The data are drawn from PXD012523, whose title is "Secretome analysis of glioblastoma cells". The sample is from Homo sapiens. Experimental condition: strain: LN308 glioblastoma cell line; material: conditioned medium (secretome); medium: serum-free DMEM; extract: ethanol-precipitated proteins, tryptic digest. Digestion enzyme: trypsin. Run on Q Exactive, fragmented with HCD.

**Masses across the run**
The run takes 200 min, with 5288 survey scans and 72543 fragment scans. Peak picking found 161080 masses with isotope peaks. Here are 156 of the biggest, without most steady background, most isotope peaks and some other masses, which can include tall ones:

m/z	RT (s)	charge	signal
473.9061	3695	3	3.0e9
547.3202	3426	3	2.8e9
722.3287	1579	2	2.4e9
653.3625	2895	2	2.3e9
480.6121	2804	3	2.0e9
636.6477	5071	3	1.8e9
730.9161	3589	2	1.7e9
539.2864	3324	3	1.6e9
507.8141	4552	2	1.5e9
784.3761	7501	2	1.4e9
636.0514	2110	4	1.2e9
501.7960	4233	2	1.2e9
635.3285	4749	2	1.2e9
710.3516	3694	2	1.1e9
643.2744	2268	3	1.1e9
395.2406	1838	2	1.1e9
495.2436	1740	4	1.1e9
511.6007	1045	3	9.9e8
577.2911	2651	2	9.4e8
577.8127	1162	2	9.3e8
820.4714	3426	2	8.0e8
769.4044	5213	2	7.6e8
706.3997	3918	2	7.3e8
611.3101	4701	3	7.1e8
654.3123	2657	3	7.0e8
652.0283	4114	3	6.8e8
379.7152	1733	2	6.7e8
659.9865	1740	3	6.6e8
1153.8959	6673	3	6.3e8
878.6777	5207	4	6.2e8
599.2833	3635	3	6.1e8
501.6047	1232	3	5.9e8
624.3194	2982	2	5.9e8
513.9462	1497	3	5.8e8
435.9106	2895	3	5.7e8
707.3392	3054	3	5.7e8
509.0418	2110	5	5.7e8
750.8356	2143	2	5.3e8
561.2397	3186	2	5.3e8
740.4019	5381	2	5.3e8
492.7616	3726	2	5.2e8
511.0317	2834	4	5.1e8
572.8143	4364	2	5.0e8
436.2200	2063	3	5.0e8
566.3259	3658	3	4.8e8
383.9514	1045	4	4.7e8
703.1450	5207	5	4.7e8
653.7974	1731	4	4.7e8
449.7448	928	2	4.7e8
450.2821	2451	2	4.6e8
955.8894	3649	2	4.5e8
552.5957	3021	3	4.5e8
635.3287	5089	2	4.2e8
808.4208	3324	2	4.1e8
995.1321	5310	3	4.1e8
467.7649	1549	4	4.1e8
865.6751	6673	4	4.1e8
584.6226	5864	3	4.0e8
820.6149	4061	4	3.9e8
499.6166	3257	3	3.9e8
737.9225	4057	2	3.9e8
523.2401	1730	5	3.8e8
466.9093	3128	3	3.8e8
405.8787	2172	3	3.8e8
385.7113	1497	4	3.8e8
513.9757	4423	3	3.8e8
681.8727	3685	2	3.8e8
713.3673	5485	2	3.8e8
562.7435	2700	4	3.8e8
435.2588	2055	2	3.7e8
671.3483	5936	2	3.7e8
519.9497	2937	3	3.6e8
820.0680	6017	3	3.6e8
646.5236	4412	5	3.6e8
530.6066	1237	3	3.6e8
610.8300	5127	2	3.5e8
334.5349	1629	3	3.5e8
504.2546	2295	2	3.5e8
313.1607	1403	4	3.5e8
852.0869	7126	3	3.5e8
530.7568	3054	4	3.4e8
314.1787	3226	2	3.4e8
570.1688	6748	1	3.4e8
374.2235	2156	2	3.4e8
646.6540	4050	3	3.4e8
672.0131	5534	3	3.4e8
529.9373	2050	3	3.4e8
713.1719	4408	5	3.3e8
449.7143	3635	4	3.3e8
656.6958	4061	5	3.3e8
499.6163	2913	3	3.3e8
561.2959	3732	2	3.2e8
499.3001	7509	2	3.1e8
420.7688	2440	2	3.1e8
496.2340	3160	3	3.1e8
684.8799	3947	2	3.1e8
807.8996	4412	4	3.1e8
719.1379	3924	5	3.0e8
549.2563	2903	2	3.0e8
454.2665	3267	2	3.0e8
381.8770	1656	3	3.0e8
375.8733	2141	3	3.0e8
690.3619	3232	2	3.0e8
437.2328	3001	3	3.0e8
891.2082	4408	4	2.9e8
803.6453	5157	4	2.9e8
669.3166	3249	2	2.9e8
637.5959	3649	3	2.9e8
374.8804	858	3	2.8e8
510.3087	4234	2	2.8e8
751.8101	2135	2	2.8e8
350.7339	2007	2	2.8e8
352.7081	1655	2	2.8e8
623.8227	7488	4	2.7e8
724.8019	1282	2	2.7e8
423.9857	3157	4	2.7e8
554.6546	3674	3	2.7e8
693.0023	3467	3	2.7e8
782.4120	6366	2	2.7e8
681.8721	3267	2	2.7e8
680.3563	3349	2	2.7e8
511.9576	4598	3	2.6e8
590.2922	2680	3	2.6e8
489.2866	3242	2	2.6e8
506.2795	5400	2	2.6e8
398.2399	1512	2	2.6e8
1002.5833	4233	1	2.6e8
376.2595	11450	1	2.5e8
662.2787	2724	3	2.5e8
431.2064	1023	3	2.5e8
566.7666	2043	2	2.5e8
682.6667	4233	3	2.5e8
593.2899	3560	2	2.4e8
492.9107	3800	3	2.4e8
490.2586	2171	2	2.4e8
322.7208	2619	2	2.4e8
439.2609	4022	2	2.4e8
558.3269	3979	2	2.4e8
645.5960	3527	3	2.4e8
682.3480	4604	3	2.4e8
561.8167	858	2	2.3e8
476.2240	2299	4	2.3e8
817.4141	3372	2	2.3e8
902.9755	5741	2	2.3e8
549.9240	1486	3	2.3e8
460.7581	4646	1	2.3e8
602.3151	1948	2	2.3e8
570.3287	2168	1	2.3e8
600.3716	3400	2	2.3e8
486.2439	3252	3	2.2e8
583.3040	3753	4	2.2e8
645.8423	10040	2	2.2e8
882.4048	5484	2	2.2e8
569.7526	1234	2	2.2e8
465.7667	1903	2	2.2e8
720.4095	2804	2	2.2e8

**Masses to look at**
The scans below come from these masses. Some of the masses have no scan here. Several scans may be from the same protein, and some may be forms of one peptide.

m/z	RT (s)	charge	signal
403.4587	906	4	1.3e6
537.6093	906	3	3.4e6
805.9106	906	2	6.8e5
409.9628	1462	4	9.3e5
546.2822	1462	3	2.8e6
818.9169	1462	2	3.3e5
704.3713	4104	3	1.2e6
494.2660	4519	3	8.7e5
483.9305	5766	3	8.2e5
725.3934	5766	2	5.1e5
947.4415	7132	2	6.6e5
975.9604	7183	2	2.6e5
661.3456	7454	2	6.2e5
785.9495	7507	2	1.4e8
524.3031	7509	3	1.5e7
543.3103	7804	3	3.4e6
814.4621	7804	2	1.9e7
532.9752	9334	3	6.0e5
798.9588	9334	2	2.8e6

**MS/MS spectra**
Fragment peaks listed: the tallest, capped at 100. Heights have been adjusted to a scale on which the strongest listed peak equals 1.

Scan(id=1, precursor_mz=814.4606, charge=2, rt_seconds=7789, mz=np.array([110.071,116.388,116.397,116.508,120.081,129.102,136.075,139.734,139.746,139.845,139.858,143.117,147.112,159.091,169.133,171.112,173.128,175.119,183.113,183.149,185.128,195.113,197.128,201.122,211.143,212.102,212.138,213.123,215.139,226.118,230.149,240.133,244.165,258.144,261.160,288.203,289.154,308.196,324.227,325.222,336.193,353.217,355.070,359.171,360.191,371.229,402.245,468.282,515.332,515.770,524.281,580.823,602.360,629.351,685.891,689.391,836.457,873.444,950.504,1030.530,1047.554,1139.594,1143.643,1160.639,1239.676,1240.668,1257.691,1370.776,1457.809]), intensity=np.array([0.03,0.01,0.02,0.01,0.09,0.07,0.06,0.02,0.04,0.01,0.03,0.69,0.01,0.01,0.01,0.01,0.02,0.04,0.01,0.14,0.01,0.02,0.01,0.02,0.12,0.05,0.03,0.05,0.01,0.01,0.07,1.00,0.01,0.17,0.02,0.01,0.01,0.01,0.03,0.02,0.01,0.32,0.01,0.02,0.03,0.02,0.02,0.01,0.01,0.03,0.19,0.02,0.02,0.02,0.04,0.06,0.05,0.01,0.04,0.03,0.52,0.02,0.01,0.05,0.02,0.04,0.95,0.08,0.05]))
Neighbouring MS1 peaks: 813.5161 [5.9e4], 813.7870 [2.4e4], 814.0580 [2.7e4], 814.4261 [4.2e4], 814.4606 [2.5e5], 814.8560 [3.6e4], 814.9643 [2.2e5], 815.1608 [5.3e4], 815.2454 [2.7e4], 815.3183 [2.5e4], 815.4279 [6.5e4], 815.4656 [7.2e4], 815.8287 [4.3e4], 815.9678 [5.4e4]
Peak labels:
mz,ion
175.119,y1 +R
288.203,y2 +L
402.245,y3 +N
515.332,y4 +L
602.360,y5 +S
689.391,y6 +S
836.457,y7 +F
950.504,y8 +N
1047.554,y9 +P
524.281,y9^2+
1160.639,y10 +L
580.823,y10^2+
1257.691,y11 +P
629.351,y11^2+
1370.776,y12 +L
685.891,y12^2+
1457.809,y13 +S
171.112,b1 +(+57.02)-I
258.144,b2 +S
371.229,b3 +L
468.282,b4 +P
1030.530,y9-17
515.770,y9-17^2+
1239.676,y11-18
1240.668,y11-17
240.133,b2-18
353.217,b3-18
143.117,a1
230.149,a2
173.128,int. SL-28
183.113,int. SL-18
183.149,int. LP-28
201.122,int. SL
211.143,int. LP
212.102,int. PN
308.196,int. PLP
324.227,int. LPL
359.171,int. PNF
120.081,F immonium
Leading candidate: (+57.02)-ISLPLPNFSSLNLR 85%
From: Vimentin (VIM, P08670)

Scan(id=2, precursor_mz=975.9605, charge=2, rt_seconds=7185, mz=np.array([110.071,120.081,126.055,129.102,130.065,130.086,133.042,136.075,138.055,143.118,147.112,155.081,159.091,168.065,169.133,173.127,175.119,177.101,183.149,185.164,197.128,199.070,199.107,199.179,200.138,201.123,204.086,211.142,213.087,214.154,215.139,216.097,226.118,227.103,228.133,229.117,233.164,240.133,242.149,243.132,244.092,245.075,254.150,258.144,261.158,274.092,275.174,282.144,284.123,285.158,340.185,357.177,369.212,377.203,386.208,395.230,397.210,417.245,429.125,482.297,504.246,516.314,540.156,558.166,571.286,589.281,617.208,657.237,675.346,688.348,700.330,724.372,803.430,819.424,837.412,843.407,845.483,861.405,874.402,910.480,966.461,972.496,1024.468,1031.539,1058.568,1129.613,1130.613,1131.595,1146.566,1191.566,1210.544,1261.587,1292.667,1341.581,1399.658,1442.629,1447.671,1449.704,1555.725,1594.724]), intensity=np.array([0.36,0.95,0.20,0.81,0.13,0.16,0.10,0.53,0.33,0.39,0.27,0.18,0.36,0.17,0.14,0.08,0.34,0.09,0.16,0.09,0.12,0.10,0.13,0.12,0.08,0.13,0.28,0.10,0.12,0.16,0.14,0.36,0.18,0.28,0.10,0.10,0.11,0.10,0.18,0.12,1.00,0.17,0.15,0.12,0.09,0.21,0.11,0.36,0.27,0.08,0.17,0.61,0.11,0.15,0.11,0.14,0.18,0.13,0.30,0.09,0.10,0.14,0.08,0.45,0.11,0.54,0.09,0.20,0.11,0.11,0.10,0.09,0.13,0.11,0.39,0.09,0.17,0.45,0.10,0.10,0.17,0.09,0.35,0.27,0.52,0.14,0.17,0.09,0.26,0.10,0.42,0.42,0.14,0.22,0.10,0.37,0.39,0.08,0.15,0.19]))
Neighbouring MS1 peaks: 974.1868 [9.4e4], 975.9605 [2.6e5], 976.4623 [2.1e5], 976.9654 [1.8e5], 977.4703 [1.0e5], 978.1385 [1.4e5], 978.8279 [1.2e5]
Peak labels:
mz,ion
175.119,y1 +R
417.245,y3 +LE
516.314,y4 +V
1031.539,y9
1146.566,y10 +D
1261.587,y11 +D
1447.671,y12 +W
1594.724,y13 +F
244.092,b2 +(+57.02)-GE
357.177,b3 +L
504.246,b4 +F
216.097,a2
120.081,F immonium
159.091,W immonium
Leading candidate: (+57.02)-GELFWDDGESLEVLER 70%
From: Lysosomal alpha-glucosidase (GAA, P10253), if the peptide is right

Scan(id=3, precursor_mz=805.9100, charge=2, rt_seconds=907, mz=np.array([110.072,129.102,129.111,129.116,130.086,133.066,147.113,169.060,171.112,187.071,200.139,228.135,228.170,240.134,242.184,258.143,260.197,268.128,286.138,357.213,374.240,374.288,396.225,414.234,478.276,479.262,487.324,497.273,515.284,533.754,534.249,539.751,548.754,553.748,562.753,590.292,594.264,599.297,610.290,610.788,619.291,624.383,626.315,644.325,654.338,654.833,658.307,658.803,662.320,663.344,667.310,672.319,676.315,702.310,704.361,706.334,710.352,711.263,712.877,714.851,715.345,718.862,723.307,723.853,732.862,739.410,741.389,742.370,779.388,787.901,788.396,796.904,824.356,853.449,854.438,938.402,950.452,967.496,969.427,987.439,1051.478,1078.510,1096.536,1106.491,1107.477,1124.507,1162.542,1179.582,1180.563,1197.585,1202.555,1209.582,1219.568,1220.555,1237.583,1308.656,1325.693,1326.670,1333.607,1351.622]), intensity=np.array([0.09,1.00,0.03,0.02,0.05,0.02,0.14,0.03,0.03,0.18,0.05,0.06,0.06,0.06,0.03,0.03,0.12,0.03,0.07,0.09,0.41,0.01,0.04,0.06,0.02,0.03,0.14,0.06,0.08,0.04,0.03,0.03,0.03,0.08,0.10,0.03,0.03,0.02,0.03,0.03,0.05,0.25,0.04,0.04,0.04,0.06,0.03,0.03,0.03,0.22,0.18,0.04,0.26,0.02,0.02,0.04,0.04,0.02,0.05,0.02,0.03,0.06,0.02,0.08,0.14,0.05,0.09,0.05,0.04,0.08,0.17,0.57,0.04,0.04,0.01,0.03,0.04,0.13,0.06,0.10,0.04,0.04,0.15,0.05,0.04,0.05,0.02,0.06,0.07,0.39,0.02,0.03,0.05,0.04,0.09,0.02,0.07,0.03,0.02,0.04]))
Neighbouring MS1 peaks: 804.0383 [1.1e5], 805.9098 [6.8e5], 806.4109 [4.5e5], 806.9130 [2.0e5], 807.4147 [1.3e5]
Peak labels:
mz,ion
147.113,y1 +K
260.197,y2 +L
374.240,y3 +N
487.324,y4 +I
624.383,y5 +H
739.410,y6 +D
853.449,y7 +N
967.496,y8 +N
1096.536,y9 +E
1197.585,y10 +T
599.297,y10^2+
663.344,y11^2+ +K
712.877,y12^2+ +V
741.389,y13^2+ +G
187.071,b2 +EG
286.138,b3 +V
414.234,b4 +K
515.284,b5 +T
644.325,b6 +E
987.439,b9 +NND
562.753,b10^2+ +H
1237.583,b11 +I
619.291,b11^2+
1351.622,b12 +N
676.315,b12^2+
732.862,b13^2+ +L
129.102,y1-18
130.086,y1-17
242.184,y2-18
357.213,y3-17
1179.582,y10-18
1180.563,y10-17
590.292,y10-18^2+
1308.656,y11-17
654.338,y11-18^2+
654.833,y11-17^2+
704.361,y12-17^2+
169.060,b2-18
268.128,b3-18
396.225,b4-18
497.273,b5-18
626.315,b6-18
969.427,b9-18
1106.491,b10-18
1107.477,b10-17
553.748,b10-18^2+
1219.568,b11-18
1220.555,b11-17
610.290,b11-18^2+
1333.607,b12-18
667.310,b12-18^2+
723.853,b13-18^2+
258.143,a3
1209.582,a11
796.904,parent-18^2+
200.139,int. IN-28
228.135,int. IN
228.170,int. VK
478.276,int. HINL
110.072,H immonium
610.788,b11-18^2+ M+1
Leading candidate: EGVKTENNDHINLK 99%
From: Small ubiquitin-related modifier 2 (SUMO2, P61956)

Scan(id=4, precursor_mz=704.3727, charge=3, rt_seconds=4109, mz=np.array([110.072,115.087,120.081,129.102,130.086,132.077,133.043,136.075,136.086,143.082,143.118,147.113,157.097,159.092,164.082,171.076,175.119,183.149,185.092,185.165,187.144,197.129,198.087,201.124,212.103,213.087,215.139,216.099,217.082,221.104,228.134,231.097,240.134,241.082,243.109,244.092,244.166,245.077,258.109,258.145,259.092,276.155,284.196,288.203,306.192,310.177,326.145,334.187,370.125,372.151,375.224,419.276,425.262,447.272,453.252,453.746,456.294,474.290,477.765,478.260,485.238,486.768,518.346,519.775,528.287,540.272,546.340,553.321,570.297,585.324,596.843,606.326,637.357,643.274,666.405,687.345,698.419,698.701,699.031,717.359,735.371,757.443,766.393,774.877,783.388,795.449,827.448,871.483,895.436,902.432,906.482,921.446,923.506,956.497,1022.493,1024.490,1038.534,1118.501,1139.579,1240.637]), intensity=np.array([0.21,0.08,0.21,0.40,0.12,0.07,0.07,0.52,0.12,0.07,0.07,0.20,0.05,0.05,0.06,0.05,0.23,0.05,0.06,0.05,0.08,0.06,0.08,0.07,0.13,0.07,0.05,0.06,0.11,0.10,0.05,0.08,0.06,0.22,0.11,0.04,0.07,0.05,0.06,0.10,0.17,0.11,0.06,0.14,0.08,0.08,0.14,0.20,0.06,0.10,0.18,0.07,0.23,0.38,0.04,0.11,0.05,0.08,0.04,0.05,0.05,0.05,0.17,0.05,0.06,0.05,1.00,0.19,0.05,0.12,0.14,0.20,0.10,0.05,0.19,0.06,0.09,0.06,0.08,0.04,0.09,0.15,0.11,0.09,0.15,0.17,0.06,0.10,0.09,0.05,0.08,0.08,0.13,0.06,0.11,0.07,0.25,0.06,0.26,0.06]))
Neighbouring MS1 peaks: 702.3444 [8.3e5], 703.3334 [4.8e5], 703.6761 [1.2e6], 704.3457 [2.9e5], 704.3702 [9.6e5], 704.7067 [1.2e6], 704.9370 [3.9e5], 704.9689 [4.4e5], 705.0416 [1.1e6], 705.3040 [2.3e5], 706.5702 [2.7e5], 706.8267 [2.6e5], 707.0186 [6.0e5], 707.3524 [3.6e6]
Peak labels:
mz,ion
175.119,y1 +R
288.203,y2 +I
425.262,y3 +H
553.321,y4 +Q
666.405,y5 +L
795.449,y6 +E
923.506,y7 +Q
1038.534,y8 +D
519.775,y8^2+
1139.579,y9 +T
570.297,y9^2+
1240.637,y10 +T
783.388,y13^2+ +PNN
164.082,b1 +(+26.02)-H
221.104,b2 +G
334.187,b3 +L
447.272,b4 +L
546.340,b5 +V
757.443,b7 +PN
871.483,b8 +N
486.768,b9^2+ +T
906.482,y7-17
453.252,y7-18^2+
453.746,y7-17^2+
774.877,y13-17^2+
477.765,b9-18^2+
528.287,b10-18^2+
136.086,a1
306.192,a3
419.276,a4
518.346,a5
698.701,parent-17^3+
197.129,int. VP
198.087,int. NT-18
212.103,int. PN
216.099,int. NT
217.082,int. TD
244.092,int. DQ
258.109,int. QE
284.196,int. GLL
326.145,int. PNN
110.072,H immonium
699.031,parent-17^3+ M+1
Leading candidate: (+26.02)-HGLLVPNNTTDQELQHIR 90%
From: Eukaryotic translation initiation factor 6 (EIF6, P56537)

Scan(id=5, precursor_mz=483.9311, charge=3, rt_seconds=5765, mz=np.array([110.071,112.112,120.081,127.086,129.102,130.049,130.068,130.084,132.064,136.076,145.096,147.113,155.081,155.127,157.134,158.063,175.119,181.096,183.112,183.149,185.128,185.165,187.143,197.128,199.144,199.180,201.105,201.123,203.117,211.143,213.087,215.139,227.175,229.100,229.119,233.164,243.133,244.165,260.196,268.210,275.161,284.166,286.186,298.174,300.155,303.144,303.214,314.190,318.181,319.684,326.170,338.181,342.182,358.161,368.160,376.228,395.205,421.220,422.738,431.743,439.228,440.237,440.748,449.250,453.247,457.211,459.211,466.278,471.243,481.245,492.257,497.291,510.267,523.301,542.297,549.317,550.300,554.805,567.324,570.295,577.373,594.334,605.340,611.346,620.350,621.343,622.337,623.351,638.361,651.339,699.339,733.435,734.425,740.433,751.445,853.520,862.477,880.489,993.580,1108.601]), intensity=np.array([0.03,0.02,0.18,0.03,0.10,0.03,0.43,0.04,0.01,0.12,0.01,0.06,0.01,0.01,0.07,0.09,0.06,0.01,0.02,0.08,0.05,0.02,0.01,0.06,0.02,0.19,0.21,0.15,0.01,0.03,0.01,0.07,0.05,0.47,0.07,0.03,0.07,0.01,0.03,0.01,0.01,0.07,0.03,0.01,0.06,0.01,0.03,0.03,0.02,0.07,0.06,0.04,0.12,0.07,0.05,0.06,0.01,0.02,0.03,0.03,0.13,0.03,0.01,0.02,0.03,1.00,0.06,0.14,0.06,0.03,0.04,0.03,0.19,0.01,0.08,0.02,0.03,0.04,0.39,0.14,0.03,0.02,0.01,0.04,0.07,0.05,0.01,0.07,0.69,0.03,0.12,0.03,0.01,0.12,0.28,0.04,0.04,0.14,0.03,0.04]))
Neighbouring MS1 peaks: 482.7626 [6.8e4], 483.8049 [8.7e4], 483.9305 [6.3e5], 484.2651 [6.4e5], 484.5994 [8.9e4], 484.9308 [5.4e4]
Peak labels:
mz,ion
147.113,y1 +K
303.214,y2 +R
466.278,y3 +Y
567.324,y4 +T
284.166,y4^2+
638.361,y5 +A
319.684,y5^2+
751.445,y6 +I
376.228,y6^2+
880.489,y7 +E
440.748,y7^2+
993.580,y8 +I
497.291,y8^2+
1108.601,y9 +D
554.805,y9^2+
611.346,y10^2+ +L
158.063,b1 +(+26.02)-M
229.100,b2 +A
342.182,b3 +L
457.211,b4 +D
570.295,b5 +I
699.339,b6 +E
129.102,y1-18
130.084,y1-17
286.186,y2-17
449.250,y3-17
549.317,y4-18
550.300,y4-17
275.161,y4-18^2+
620.350,y5-18
733.435,y6-18
734.425,y6-17
862.477,y7-18
431.743,y7-18^2+
130.068,a1
201.105,a2
314.190,a3
542.297,a5
157.134,int. AL-28
185.128,int. AL
201.123,int. LD-28
215.139,int. IE-28
229.119,int. LD
243.133,int. IE
300.155,int. ALD
358.161,int. DIE
421.220,int. TYR
471.243,int. LDIE
492.257,int. ATYR
136.076,Y immonium
Leading candidate: (+26.02)-MALDIEIATYRK 90%
From: Vimentin (VIM, P08670) (or a close relative)

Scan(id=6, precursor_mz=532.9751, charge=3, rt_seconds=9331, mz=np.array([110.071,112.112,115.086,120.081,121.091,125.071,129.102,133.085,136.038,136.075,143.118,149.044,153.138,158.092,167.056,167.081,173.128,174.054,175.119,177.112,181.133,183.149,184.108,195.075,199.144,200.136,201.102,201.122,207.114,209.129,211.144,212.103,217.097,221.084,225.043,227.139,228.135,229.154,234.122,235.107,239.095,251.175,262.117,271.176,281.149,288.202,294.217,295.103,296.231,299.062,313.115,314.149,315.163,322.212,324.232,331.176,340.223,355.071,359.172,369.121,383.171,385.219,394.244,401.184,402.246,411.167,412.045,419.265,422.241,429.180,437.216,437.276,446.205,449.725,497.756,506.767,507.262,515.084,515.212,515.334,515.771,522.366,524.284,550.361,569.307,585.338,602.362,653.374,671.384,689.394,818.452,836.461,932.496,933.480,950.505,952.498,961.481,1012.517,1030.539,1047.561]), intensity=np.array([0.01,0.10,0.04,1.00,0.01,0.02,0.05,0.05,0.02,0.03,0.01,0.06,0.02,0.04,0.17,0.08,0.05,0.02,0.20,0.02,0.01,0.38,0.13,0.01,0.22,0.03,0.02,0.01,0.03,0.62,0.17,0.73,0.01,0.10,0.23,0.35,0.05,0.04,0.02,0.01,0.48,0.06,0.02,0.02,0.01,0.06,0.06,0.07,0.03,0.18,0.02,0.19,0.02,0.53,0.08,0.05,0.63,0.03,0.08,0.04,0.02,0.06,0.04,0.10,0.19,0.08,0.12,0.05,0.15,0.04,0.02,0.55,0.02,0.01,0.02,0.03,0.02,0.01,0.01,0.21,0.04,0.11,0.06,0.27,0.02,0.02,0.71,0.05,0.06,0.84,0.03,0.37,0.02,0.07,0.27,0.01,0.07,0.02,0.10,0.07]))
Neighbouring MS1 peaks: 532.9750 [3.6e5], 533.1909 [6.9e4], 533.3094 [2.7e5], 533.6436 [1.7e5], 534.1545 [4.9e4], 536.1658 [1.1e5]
Against scan 1, the neutral mass is about 31.00 Da lighter. Shared peaks include that scan's y3, y4, y5, y6, y7, y8, y9 and y9^2+. Shifted by that mass: scan 1's b2 to 227.139, b3 to 340.223, b4 to 437.276.
Peak labels:
mz,ion
175.119,y1 +R
288.202,y2 +L
402.246,y3 +N
515.334,y4 +L
602.362,y5 +S
689.394,y6 +S
836.461,y7 +F
950.505,y8 +N
1047.561,y9 +P
524.284,y9^2+
227.139,b2 +(+26.02)-IS
340.223,b3 +L
437.276,b4 +P
550.361,b5 +L
158.092,y1-17
271.176,y2-17
385.219,y3-17
585.338,y5-17
671.384,y6-18
818.452,y7-18
932.496,y8-18
933.480,y8-17
1030.539,y9-17
515.771,y9-17^2+
209.129,b2-18
322.212,b3-18
419.265,b4-18
112.112,a1
199.144,a2
522.366,a5
173.128,int. SL-28
183.149,int. LP-28
184.108,int. PN-28
201.122,int. SL
207.114,int. FS-28
211.144,int. LP
212.103,int. PN
217.097,int. FS-18
228.135,int. LN
234.122,int. NF-28
235.107,int. FS
262.117,int. NF
359.172,int. PNF
422.241,int. PLPN
446.205,int. PNFS
569.307,int. PLPNF
120.081,F immonium
Leading candidate: (+26.02)-ISLPLPNFSSLNLR 90%
From: Vimentin (VIM, P08670)

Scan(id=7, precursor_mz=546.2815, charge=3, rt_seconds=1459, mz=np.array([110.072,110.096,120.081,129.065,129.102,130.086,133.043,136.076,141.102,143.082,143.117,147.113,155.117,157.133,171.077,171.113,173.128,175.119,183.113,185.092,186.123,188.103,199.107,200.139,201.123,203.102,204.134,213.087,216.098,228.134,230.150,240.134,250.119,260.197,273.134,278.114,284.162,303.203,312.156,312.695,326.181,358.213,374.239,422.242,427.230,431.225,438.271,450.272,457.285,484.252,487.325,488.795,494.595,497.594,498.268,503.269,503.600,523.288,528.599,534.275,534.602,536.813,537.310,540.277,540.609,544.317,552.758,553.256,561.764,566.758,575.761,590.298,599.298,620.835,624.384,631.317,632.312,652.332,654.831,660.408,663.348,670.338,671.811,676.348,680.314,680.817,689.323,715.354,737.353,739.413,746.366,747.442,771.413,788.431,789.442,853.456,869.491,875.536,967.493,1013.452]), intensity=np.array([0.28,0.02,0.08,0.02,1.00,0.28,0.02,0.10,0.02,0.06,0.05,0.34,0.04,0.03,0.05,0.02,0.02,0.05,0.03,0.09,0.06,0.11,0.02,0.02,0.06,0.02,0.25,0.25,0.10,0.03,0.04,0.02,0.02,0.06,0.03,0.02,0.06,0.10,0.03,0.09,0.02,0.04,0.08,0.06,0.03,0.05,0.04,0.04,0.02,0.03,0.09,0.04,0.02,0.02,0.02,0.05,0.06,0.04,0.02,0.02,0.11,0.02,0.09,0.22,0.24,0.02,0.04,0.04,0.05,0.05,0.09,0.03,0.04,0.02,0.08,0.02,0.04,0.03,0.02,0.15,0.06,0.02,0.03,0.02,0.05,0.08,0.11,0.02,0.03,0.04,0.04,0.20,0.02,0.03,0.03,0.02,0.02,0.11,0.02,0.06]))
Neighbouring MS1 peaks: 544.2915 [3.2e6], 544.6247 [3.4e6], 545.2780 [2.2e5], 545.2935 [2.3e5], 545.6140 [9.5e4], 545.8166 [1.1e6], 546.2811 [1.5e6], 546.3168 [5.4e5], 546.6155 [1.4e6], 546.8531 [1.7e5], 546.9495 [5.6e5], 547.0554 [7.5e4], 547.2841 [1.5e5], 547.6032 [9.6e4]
Against scan 3, this peptide measures about 26.02 Da heavier. The peaks in common include scan 3's y3, y4, y5, y6, y7, y8, y10^2+ and y11^2+. Shifted by that mass, divided by the ion's charge: that scan's b2 to 213.087, b3 to 312.156, b6 to 670.338, b9 to 1013.452, b10^2+ to 575.761.
Peak labels:
mz,ion
147.113,y1 +K
260.197,y2 +L
374.239,y3 +N
487.325,y4 +I
624.384,y5 +H
312.695,y5^2+
739.413,y6 +D
853.456,y7 +N
427.230,y7^2+
967.493,y8 +N
484.252,y8^2+
599.298,y10^2+ +TE
663.348,y11^2+ +K
494.595,y13^3+ +GV
213.087,b2 +(+26.02)-EG
312.156,b3 +V
670.338,b6 +KTE
1013.452,b9 +NND
575.761,b10^2+ +H
689.323,b12^2+ +IN
129.102,y1-18
130.086,y1-17
590.298,y10-18^2+
654.831,y11-17^2+
422.242,b4-18
523.288,b5-18
652.332,b6-18
566.758,b10-18^2+
680.314,b12-18^2+
680.817,b12-17^2+
737.353,b13-17^2+
185.092,a2
284.162,a3
540.277,parent-18^3+
540.609,parent-17^3+
200.139,int. IN-28
228.134,int. IN
230.150,int. KT
110.072,H immonium
Leading candidate: (+26.02)-EGVKTENNDHINLK 85%
From: Small ubiquitin-related modifier 2 (SUMO2, P61956)

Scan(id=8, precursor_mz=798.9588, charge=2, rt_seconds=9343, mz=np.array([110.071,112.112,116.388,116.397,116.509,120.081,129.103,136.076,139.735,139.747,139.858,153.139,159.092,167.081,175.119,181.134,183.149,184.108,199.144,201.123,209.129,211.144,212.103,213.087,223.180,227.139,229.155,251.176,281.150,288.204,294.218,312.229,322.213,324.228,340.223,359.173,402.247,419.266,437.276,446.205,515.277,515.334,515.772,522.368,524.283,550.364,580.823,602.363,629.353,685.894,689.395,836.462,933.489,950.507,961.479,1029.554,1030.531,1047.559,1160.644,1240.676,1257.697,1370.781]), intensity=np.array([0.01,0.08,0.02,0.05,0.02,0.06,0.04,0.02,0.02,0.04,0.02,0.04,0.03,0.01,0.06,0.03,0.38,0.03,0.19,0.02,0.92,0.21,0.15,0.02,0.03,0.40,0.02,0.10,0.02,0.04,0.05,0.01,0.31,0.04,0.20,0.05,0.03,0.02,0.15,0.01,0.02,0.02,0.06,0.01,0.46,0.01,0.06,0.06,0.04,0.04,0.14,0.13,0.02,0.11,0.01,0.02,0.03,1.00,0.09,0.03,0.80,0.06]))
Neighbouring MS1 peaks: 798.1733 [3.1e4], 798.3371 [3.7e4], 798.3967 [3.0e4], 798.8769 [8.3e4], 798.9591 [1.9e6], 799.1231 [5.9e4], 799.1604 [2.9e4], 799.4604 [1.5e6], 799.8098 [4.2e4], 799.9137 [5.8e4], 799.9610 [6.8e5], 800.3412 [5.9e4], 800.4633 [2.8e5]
Same neutral mass as scan 6, at another charge and at about the same time. The peaks in common include that scan's y3, y4, y5, y6, y7, y8, y9 and y9^2+.
Peak labels:
mz,ion
175.119,y1 +R
288.204,y2 +L
402.247,y3 +N
515.334,y4 +L
602.363,y5 +S
689.395,y6 +S
836.462,y7 +F
950.507,y8 +N
1047.559,y9 +P
524.283,y9^2+
1160.644,y10 +L
580.823,y10^2+
1257.697,y11 +P
629.353,y11^2+
1370.781,y12 +L
685.894,y12^2+
227.139,b2 +(+26.02)-IS
340.223,b3 +L
437.276,b4 +P
550.364,b5 +L
933.489,y8-17
1029.554,y9-18
1030.531,y9-17
515.277,y9-18^2+
515.772,y9-17^2+
1240.676,y11-17
209.129,b2-18
322.213,b3-18
419.266,b4-18
112.112,a1
199.144,a2
312.229,a3
522.368,a5
183.149,int. LP-28
184.108,int. PN-28
201.123,int. SL
211.144,int. LP
212.103,int. PN
324.228,int. LPL
359.173,int. PNF
446.205,int. PNFS
120.081,F immonium
Leading candidate: (+26.02)-ISLPLPNFSSLNLR 85%
From: Vimentin (VIM, P08670)

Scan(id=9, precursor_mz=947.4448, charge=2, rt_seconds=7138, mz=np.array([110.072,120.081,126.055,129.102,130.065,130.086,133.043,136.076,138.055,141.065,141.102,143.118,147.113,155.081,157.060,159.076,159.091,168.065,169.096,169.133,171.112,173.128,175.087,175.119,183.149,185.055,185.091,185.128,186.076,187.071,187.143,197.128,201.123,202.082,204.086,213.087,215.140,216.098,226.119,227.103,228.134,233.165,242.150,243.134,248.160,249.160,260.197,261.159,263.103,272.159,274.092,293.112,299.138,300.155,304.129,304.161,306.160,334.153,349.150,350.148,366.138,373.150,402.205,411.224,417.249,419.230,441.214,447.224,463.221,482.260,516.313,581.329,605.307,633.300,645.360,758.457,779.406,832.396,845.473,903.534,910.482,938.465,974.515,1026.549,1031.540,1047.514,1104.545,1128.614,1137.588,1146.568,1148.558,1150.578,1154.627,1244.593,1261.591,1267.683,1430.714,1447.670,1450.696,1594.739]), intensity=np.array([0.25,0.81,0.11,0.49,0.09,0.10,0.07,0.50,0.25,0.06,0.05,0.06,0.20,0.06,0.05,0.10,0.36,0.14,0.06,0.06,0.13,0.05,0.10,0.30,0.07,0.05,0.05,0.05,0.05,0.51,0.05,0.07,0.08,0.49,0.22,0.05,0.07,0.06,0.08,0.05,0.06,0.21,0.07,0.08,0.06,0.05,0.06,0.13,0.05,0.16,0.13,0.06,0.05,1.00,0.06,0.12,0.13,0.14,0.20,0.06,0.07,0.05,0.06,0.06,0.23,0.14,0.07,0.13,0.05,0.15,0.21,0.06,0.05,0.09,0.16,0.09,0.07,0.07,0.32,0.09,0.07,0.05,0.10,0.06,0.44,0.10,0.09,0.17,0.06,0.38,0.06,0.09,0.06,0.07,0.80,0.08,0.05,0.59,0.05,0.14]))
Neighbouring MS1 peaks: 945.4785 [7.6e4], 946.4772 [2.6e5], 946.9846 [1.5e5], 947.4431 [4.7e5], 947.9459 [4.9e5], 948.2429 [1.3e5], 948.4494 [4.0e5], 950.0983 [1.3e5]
Peak labels:
mz,ion
175.119,y1 +R
304.161,y2 +E
417.249,y3 +L
516.313,y4 +V
645.360,y5 +E
845.473,y7 +SL
974.515,y8 +E
1031.540,y9 +G
1146.568,y10 +D
1261.591,y11 +D
1447.670,y12 +W
1594.739,y13 +F
187.071,b2 +GE
300.155,b3 +L
447.224,b4 +F
633.300,b5 +W
159.076,a2
272.159,a3
419.230,a4
605.307,a5
173.128,int. SL-28
201.123,int. SL
215.140,int. EL-28
233.165,int. LF-28
243.134,int. EL
261.159,int. LF
306.160,int. FW-28
334.153,int. FW
120.081,F immonium
159.091,W immonium
Leading candidate: GELFWDDGESLEVLER 99%
From: Lysosomal alpha-glucosidase (GAA, P10253)

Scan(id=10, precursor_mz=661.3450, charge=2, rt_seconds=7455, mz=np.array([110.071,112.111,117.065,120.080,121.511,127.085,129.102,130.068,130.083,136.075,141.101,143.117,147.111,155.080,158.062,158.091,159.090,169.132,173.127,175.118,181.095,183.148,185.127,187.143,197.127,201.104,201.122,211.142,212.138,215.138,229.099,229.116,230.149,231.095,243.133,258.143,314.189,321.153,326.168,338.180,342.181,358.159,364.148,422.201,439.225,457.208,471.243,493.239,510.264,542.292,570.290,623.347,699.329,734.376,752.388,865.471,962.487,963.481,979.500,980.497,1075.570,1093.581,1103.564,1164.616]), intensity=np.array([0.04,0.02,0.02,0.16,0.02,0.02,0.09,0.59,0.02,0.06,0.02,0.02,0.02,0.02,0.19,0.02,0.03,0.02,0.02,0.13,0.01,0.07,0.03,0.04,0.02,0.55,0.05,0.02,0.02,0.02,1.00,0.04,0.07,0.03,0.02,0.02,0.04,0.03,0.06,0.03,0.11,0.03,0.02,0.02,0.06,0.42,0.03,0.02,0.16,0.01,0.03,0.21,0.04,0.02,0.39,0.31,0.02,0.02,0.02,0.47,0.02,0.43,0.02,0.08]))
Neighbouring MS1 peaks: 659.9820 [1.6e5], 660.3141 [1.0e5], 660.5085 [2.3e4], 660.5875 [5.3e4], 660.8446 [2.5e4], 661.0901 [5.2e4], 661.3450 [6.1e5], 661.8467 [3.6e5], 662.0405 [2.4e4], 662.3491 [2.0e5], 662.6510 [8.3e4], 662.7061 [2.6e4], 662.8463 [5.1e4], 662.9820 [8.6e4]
Compared with scan 5, this peptide measures about 128.10 Da lighter. Recurring here: that scan's b1, b2, b3, b4, b5 and b6. Moved by the same mass: that scan's y2 to 175.118 (y1 here), y3 to 338.180 (y2 here), y4 to 439.225 (y3 here), y5 to 510.264 (y4 here), y6 to 623.347 (y5 here).
Peak labels:
mz,ion
175.118,y1 +R
338.180,y2 +Y
439.225,y3 +T
510.264,y4 +A
623.347,y5 +I
752.388,y6 +E
865.471,y7 +I
980.497,y8 +D
1093.581,y9 +L
1164.616,y10 +A
158.062,b1 +(+26.02)-M
229.099,b2 +A
342.181,b3 +L
457.208,b4 +D
570.290,b5 +I
699.329,b6 +E
158.091,y1-17
321.153,y2-17
422.201,y3-17
493.239,y4-17
734.376,y6-18
962.487,y8-18
1075.570,y9-18
130.068,a1
201.104,a2
314.189,a3
185.127,int. AL
201.122,int. LD-28
215.138,int. IE-28
229.116,int. LD
243.133,int. IE
358.159,int. DIE
471.243,int. LDIE
136.075,Y immonium
Leading candidate: (+26.02)-MALDIEIATYR 90%
From: Vimentin (VIM, P08670) (or a close relative)

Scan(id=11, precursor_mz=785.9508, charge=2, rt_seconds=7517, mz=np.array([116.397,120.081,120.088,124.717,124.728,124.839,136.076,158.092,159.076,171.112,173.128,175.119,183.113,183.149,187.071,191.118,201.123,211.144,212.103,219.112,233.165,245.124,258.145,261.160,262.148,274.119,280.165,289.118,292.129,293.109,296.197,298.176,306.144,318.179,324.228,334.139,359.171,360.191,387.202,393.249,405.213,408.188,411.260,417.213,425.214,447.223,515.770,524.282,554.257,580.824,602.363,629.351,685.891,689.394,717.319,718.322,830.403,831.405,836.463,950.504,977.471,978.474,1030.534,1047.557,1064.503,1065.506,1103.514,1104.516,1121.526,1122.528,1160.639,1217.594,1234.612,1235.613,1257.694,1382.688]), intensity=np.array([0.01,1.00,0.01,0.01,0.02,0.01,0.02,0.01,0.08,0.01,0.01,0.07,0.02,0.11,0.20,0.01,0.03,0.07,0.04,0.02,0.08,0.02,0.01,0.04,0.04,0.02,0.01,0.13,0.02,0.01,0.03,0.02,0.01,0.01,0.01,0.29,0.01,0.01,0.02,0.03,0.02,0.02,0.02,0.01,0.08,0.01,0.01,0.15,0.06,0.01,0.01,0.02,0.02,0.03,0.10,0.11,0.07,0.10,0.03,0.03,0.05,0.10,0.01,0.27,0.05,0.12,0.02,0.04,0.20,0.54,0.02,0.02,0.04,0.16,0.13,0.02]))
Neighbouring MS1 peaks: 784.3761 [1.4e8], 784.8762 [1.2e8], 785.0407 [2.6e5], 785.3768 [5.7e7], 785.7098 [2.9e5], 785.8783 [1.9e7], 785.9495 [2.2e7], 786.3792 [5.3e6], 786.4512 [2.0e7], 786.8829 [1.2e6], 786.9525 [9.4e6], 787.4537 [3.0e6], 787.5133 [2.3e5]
Compared with scan 1, the neutral mass is about 57.02 Da lighter. Shared peaks include scan 1's y8, y9, y9^2+, y10, y10^2+, y11, y11^2+ and y12^2+. Moved by the same mass: scan 1's b2 to 201.123, b4 to 411.260.
Peak labels:
mz,ion
175.119,y1 +R
602.363,y5
689.394,y6 +S
836.463,y7 +F
950.504,y8 +N
1047.557,y9 +P
524.282,y9^2+
1160.639,y10 +L
580.824,y10^2+
1257.694,y11 +P
629.351,y11^2+
685.891,y12^2+ +L
201.123,b2 +IS
411.260,b4 +LP
158.092,y1-17
1030.534,y9-17
515.770,y9-17^2+
183.113,b2-18
296.197,b3-18
393.249,b4-18
173.128,a2
280.165,int. SLP-18
298.176,int. SLP
324.228,int. LPL
359.171,int. PNF
120.081,F immonium
Leading candidate: ISLPLPNFSSLNLR 99%
From: Vimentin (VIM, P08670)
Probably mixed in: DAFLGSFLYEYSR (2+, m/z 784.38): b2 187.071, y2 262.148, b3 334.139, y3 425.214, b4 447.223, y4 554.257, y5 717.319, y6 830.403, y7 977.471, y8 1064.503, y9 1121.526, y10 1234.612

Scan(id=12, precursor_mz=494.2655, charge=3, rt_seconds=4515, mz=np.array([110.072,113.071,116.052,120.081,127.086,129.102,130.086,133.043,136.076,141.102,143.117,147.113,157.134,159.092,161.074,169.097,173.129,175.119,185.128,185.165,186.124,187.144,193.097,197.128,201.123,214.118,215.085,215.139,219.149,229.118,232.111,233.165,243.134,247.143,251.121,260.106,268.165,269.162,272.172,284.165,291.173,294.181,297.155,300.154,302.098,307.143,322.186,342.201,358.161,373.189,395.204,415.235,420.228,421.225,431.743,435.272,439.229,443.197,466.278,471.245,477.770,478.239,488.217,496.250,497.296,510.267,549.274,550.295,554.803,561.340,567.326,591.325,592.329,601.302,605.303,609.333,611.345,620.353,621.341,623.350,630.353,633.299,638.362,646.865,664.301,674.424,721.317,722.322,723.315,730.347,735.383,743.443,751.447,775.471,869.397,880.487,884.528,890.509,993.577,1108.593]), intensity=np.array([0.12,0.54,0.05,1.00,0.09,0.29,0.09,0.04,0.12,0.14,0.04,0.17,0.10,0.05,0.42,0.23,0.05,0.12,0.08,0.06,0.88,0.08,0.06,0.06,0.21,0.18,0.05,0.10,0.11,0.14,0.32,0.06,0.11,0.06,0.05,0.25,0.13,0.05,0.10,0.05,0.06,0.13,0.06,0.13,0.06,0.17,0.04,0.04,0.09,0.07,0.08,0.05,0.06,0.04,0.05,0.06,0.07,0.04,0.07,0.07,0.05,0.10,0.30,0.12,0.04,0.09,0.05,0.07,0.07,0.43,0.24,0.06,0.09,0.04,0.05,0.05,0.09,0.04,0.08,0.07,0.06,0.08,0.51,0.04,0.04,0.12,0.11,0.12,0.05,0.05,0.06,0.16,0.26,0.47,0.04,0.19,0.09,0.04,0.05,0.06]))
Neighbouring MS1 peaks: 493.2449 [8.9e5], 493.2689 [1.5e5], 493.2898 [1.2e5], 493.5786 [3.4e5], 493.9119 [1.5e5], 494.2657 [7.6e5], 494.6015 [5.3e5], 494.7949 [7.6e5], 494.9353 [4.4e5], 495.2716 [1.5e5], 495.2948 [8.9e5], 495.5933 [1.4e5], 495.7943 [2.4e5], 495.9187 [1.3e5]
Relative to scan 5, this peptide measures about 31.00 Da heavier. Recurring here: that scan's y5, y6, y7, y8, y8^2+, y9, y9^2+ and y10^2+. Shifted by that mass: that scan's b2 to 260.106, b3 to 373.189, b4 to 488.217, b5 to 601.302, b6 to 730.347.
Peak labels:
mz,ion
147.113,y1 +K
466.278,y3 +YR
567.326,y4 +T
284.165,y4^2+
638.362,y5 +A
751.447,y6 +I
880.487,y7 +E
993.577,y8 +I
497.296,y8^2+
1108.593,y9 +D
554.803,y9^2+
611.345,y10^2+ +L
646.865,y11^2+ +A
260.106,b2 +(+57.02)-MA
373.189,b3 +L
488.217,b4 +D
601.302,b5 +I
730.347,b6 +E
129.102,y1-18
130.086,y1-17
550.295,y4-17
620.353,y5-18
621.341,y5-17
431.743,y7-18^2+
161.074,a1
232.111,a2
300.154,int. ALD
342.201,int. LDI
358.161,int. DIE
471.245,int. LDIE
136.076,Y immonium
Leading candidate: (+57.02)-MALDIEIATYRK 75%; else M(+57.02)ALDIEIATYRK 15%
From: Vimentin (VIM, P08670) (or a close relative)

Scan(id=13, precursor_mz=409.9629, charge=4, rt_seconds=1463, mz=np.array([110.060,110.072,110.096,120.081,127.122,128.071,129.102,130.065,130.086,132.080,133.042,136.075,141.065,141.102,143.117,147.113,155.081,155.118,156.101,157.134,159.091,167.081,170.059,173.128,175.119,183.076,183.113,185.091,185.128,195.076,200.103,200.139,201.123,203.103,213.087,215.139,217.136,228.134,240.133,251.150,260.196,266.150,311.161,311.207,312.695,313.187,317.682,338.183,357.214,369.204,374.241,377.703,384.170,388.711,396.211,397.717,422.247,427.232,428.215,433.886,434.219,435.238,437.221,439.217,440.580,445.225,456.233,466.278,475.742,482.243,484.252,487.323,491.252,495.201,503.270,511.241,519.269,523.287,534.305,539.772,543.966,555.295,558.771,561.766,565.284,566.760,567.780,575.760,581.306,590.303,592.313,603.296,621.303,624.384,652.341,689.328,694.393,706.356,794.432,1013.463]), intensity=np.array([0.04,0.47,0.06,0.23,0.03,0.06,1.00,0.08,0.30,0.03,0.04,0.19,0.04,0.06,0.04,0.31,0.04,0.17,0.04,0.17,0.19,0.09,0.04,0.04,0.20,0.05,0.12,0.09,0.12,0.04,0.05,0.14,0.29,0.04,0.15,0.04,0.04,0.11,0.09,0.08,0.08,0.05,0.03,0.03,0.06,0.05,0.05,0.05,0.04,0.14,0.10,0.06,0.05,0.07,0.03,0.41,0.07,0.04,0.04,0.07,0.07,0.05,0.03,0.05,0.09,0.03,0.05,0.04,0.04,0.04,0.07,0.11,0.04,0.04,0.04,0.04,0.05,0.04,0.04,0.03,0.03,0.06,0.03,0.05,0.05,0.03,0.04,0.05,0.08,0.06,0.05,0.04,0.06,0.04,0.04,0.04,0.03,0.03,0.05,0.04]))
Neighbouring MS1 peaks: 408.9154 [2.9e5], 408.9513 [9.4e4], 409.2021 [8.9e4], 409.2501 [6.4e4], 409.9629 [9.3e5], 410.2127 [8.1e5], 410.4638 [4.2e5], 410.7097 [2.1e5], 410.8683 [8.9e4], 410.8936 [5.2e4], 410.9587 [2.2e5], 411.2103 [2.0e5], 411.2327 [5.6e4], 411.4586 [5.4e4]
The same neutral mass as scan 7, at another charge and at about the same time. Shared peaks include scan 7's y1, y2, y3, y4, y5, y5^2+, y7^2+ and y8^2+.
Peak labels:
mz,ion
147.113,y1 +K
260.196,y2 +L
374.241,y3 +N
487.323,y4 +I
624.384,y5 +H
312.695,y5^2+
427.232,y7^2+ +ND
484.252,y8^2+ +N
213.087,b2 +(+26.02)-EG
1013.463,b9
575.760,b10^2+ +H
384.170,b10^3+
689.328,b12^2+ +IN
129.102,y1-18
130.086,y1-17
357.214,y3-17
475.742,y8-17^2+
539.772,y9-18^2+
195.076,b2-18
422.247,b4-18
523.287,b5-18
566.760,b10-18^2+
128.071,a1
185.091,a2
110.072,H immonium
Leading candidate: (+26.02)-EGVKTENNDHINLK 85%
From: Small ubiquitin-related modifier 2 (SUMO2, P61956)

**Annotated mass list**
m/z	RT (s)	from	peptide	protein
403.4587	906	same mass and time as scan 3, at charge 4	EGVKTENNDHINLK	SUMO2
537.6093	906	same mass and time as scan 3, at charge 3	EGVKTENNDHINLK	SUMO2
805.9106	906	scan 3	EGVKTENNDHINLK	SUMO2
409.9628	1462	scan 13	(+26.02)-EGVKTENNDHINLK	SUMO2
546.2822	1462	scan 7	(+26.02)-EGVKTENNDHINLK	SUMO2
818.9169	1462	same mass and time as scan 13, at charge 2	(+26.02)-EGVKTENNDHINLK	SUMO2
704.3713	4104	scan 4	(+26.02)-HGLLVPNNTTDQELQHIR	EIF6
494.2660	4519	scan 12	(+57.02)-MALDIEIATYRK (site uncertain)	VIM (or a close relative)
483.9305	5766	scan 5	(+26.02)-MALDIEIATYRK	VIM (or a close relative)
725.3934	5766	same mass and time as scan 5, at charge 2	(+26.02)-MALDIEIATYRK	VIM (or a close relative)
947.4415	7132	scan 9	GELFWDDGESLEVLER	GAA
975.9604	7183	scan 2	(+57.02)-GELFWDDGESLEVLER (uncertain)	GAA, if the peptide is right
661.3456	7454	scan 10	(+26.02)-MALDIEIATYR	VIM (or a close relative)
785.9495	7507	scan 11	ISLPLPNFSSLNLR	VIM
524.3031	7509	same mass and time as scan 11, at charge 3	ISLPLPNFSSLNLR	VIM
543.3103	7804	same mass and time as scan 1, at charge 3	(+57.02)-ISLPLPNFSSLNLR	VIM
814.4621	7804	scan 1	(+57.02)-ISLPLPNFSSLNLR	VIM
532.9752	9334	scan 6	(+26.02)-ISLPLPNFSSLNLR	VIM
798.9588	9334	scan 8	(+26.02)-ISLPLPNFSSLNLR	VIM

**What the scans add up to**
- Scans 1, 5, 6, 8, 10, 11 and 12: 3 peptides of Vimentin (VIM, P08670). These scans cover residues 391-402 and 411-424 of its 466 residues. 2 of the peptides could also come from a close relative.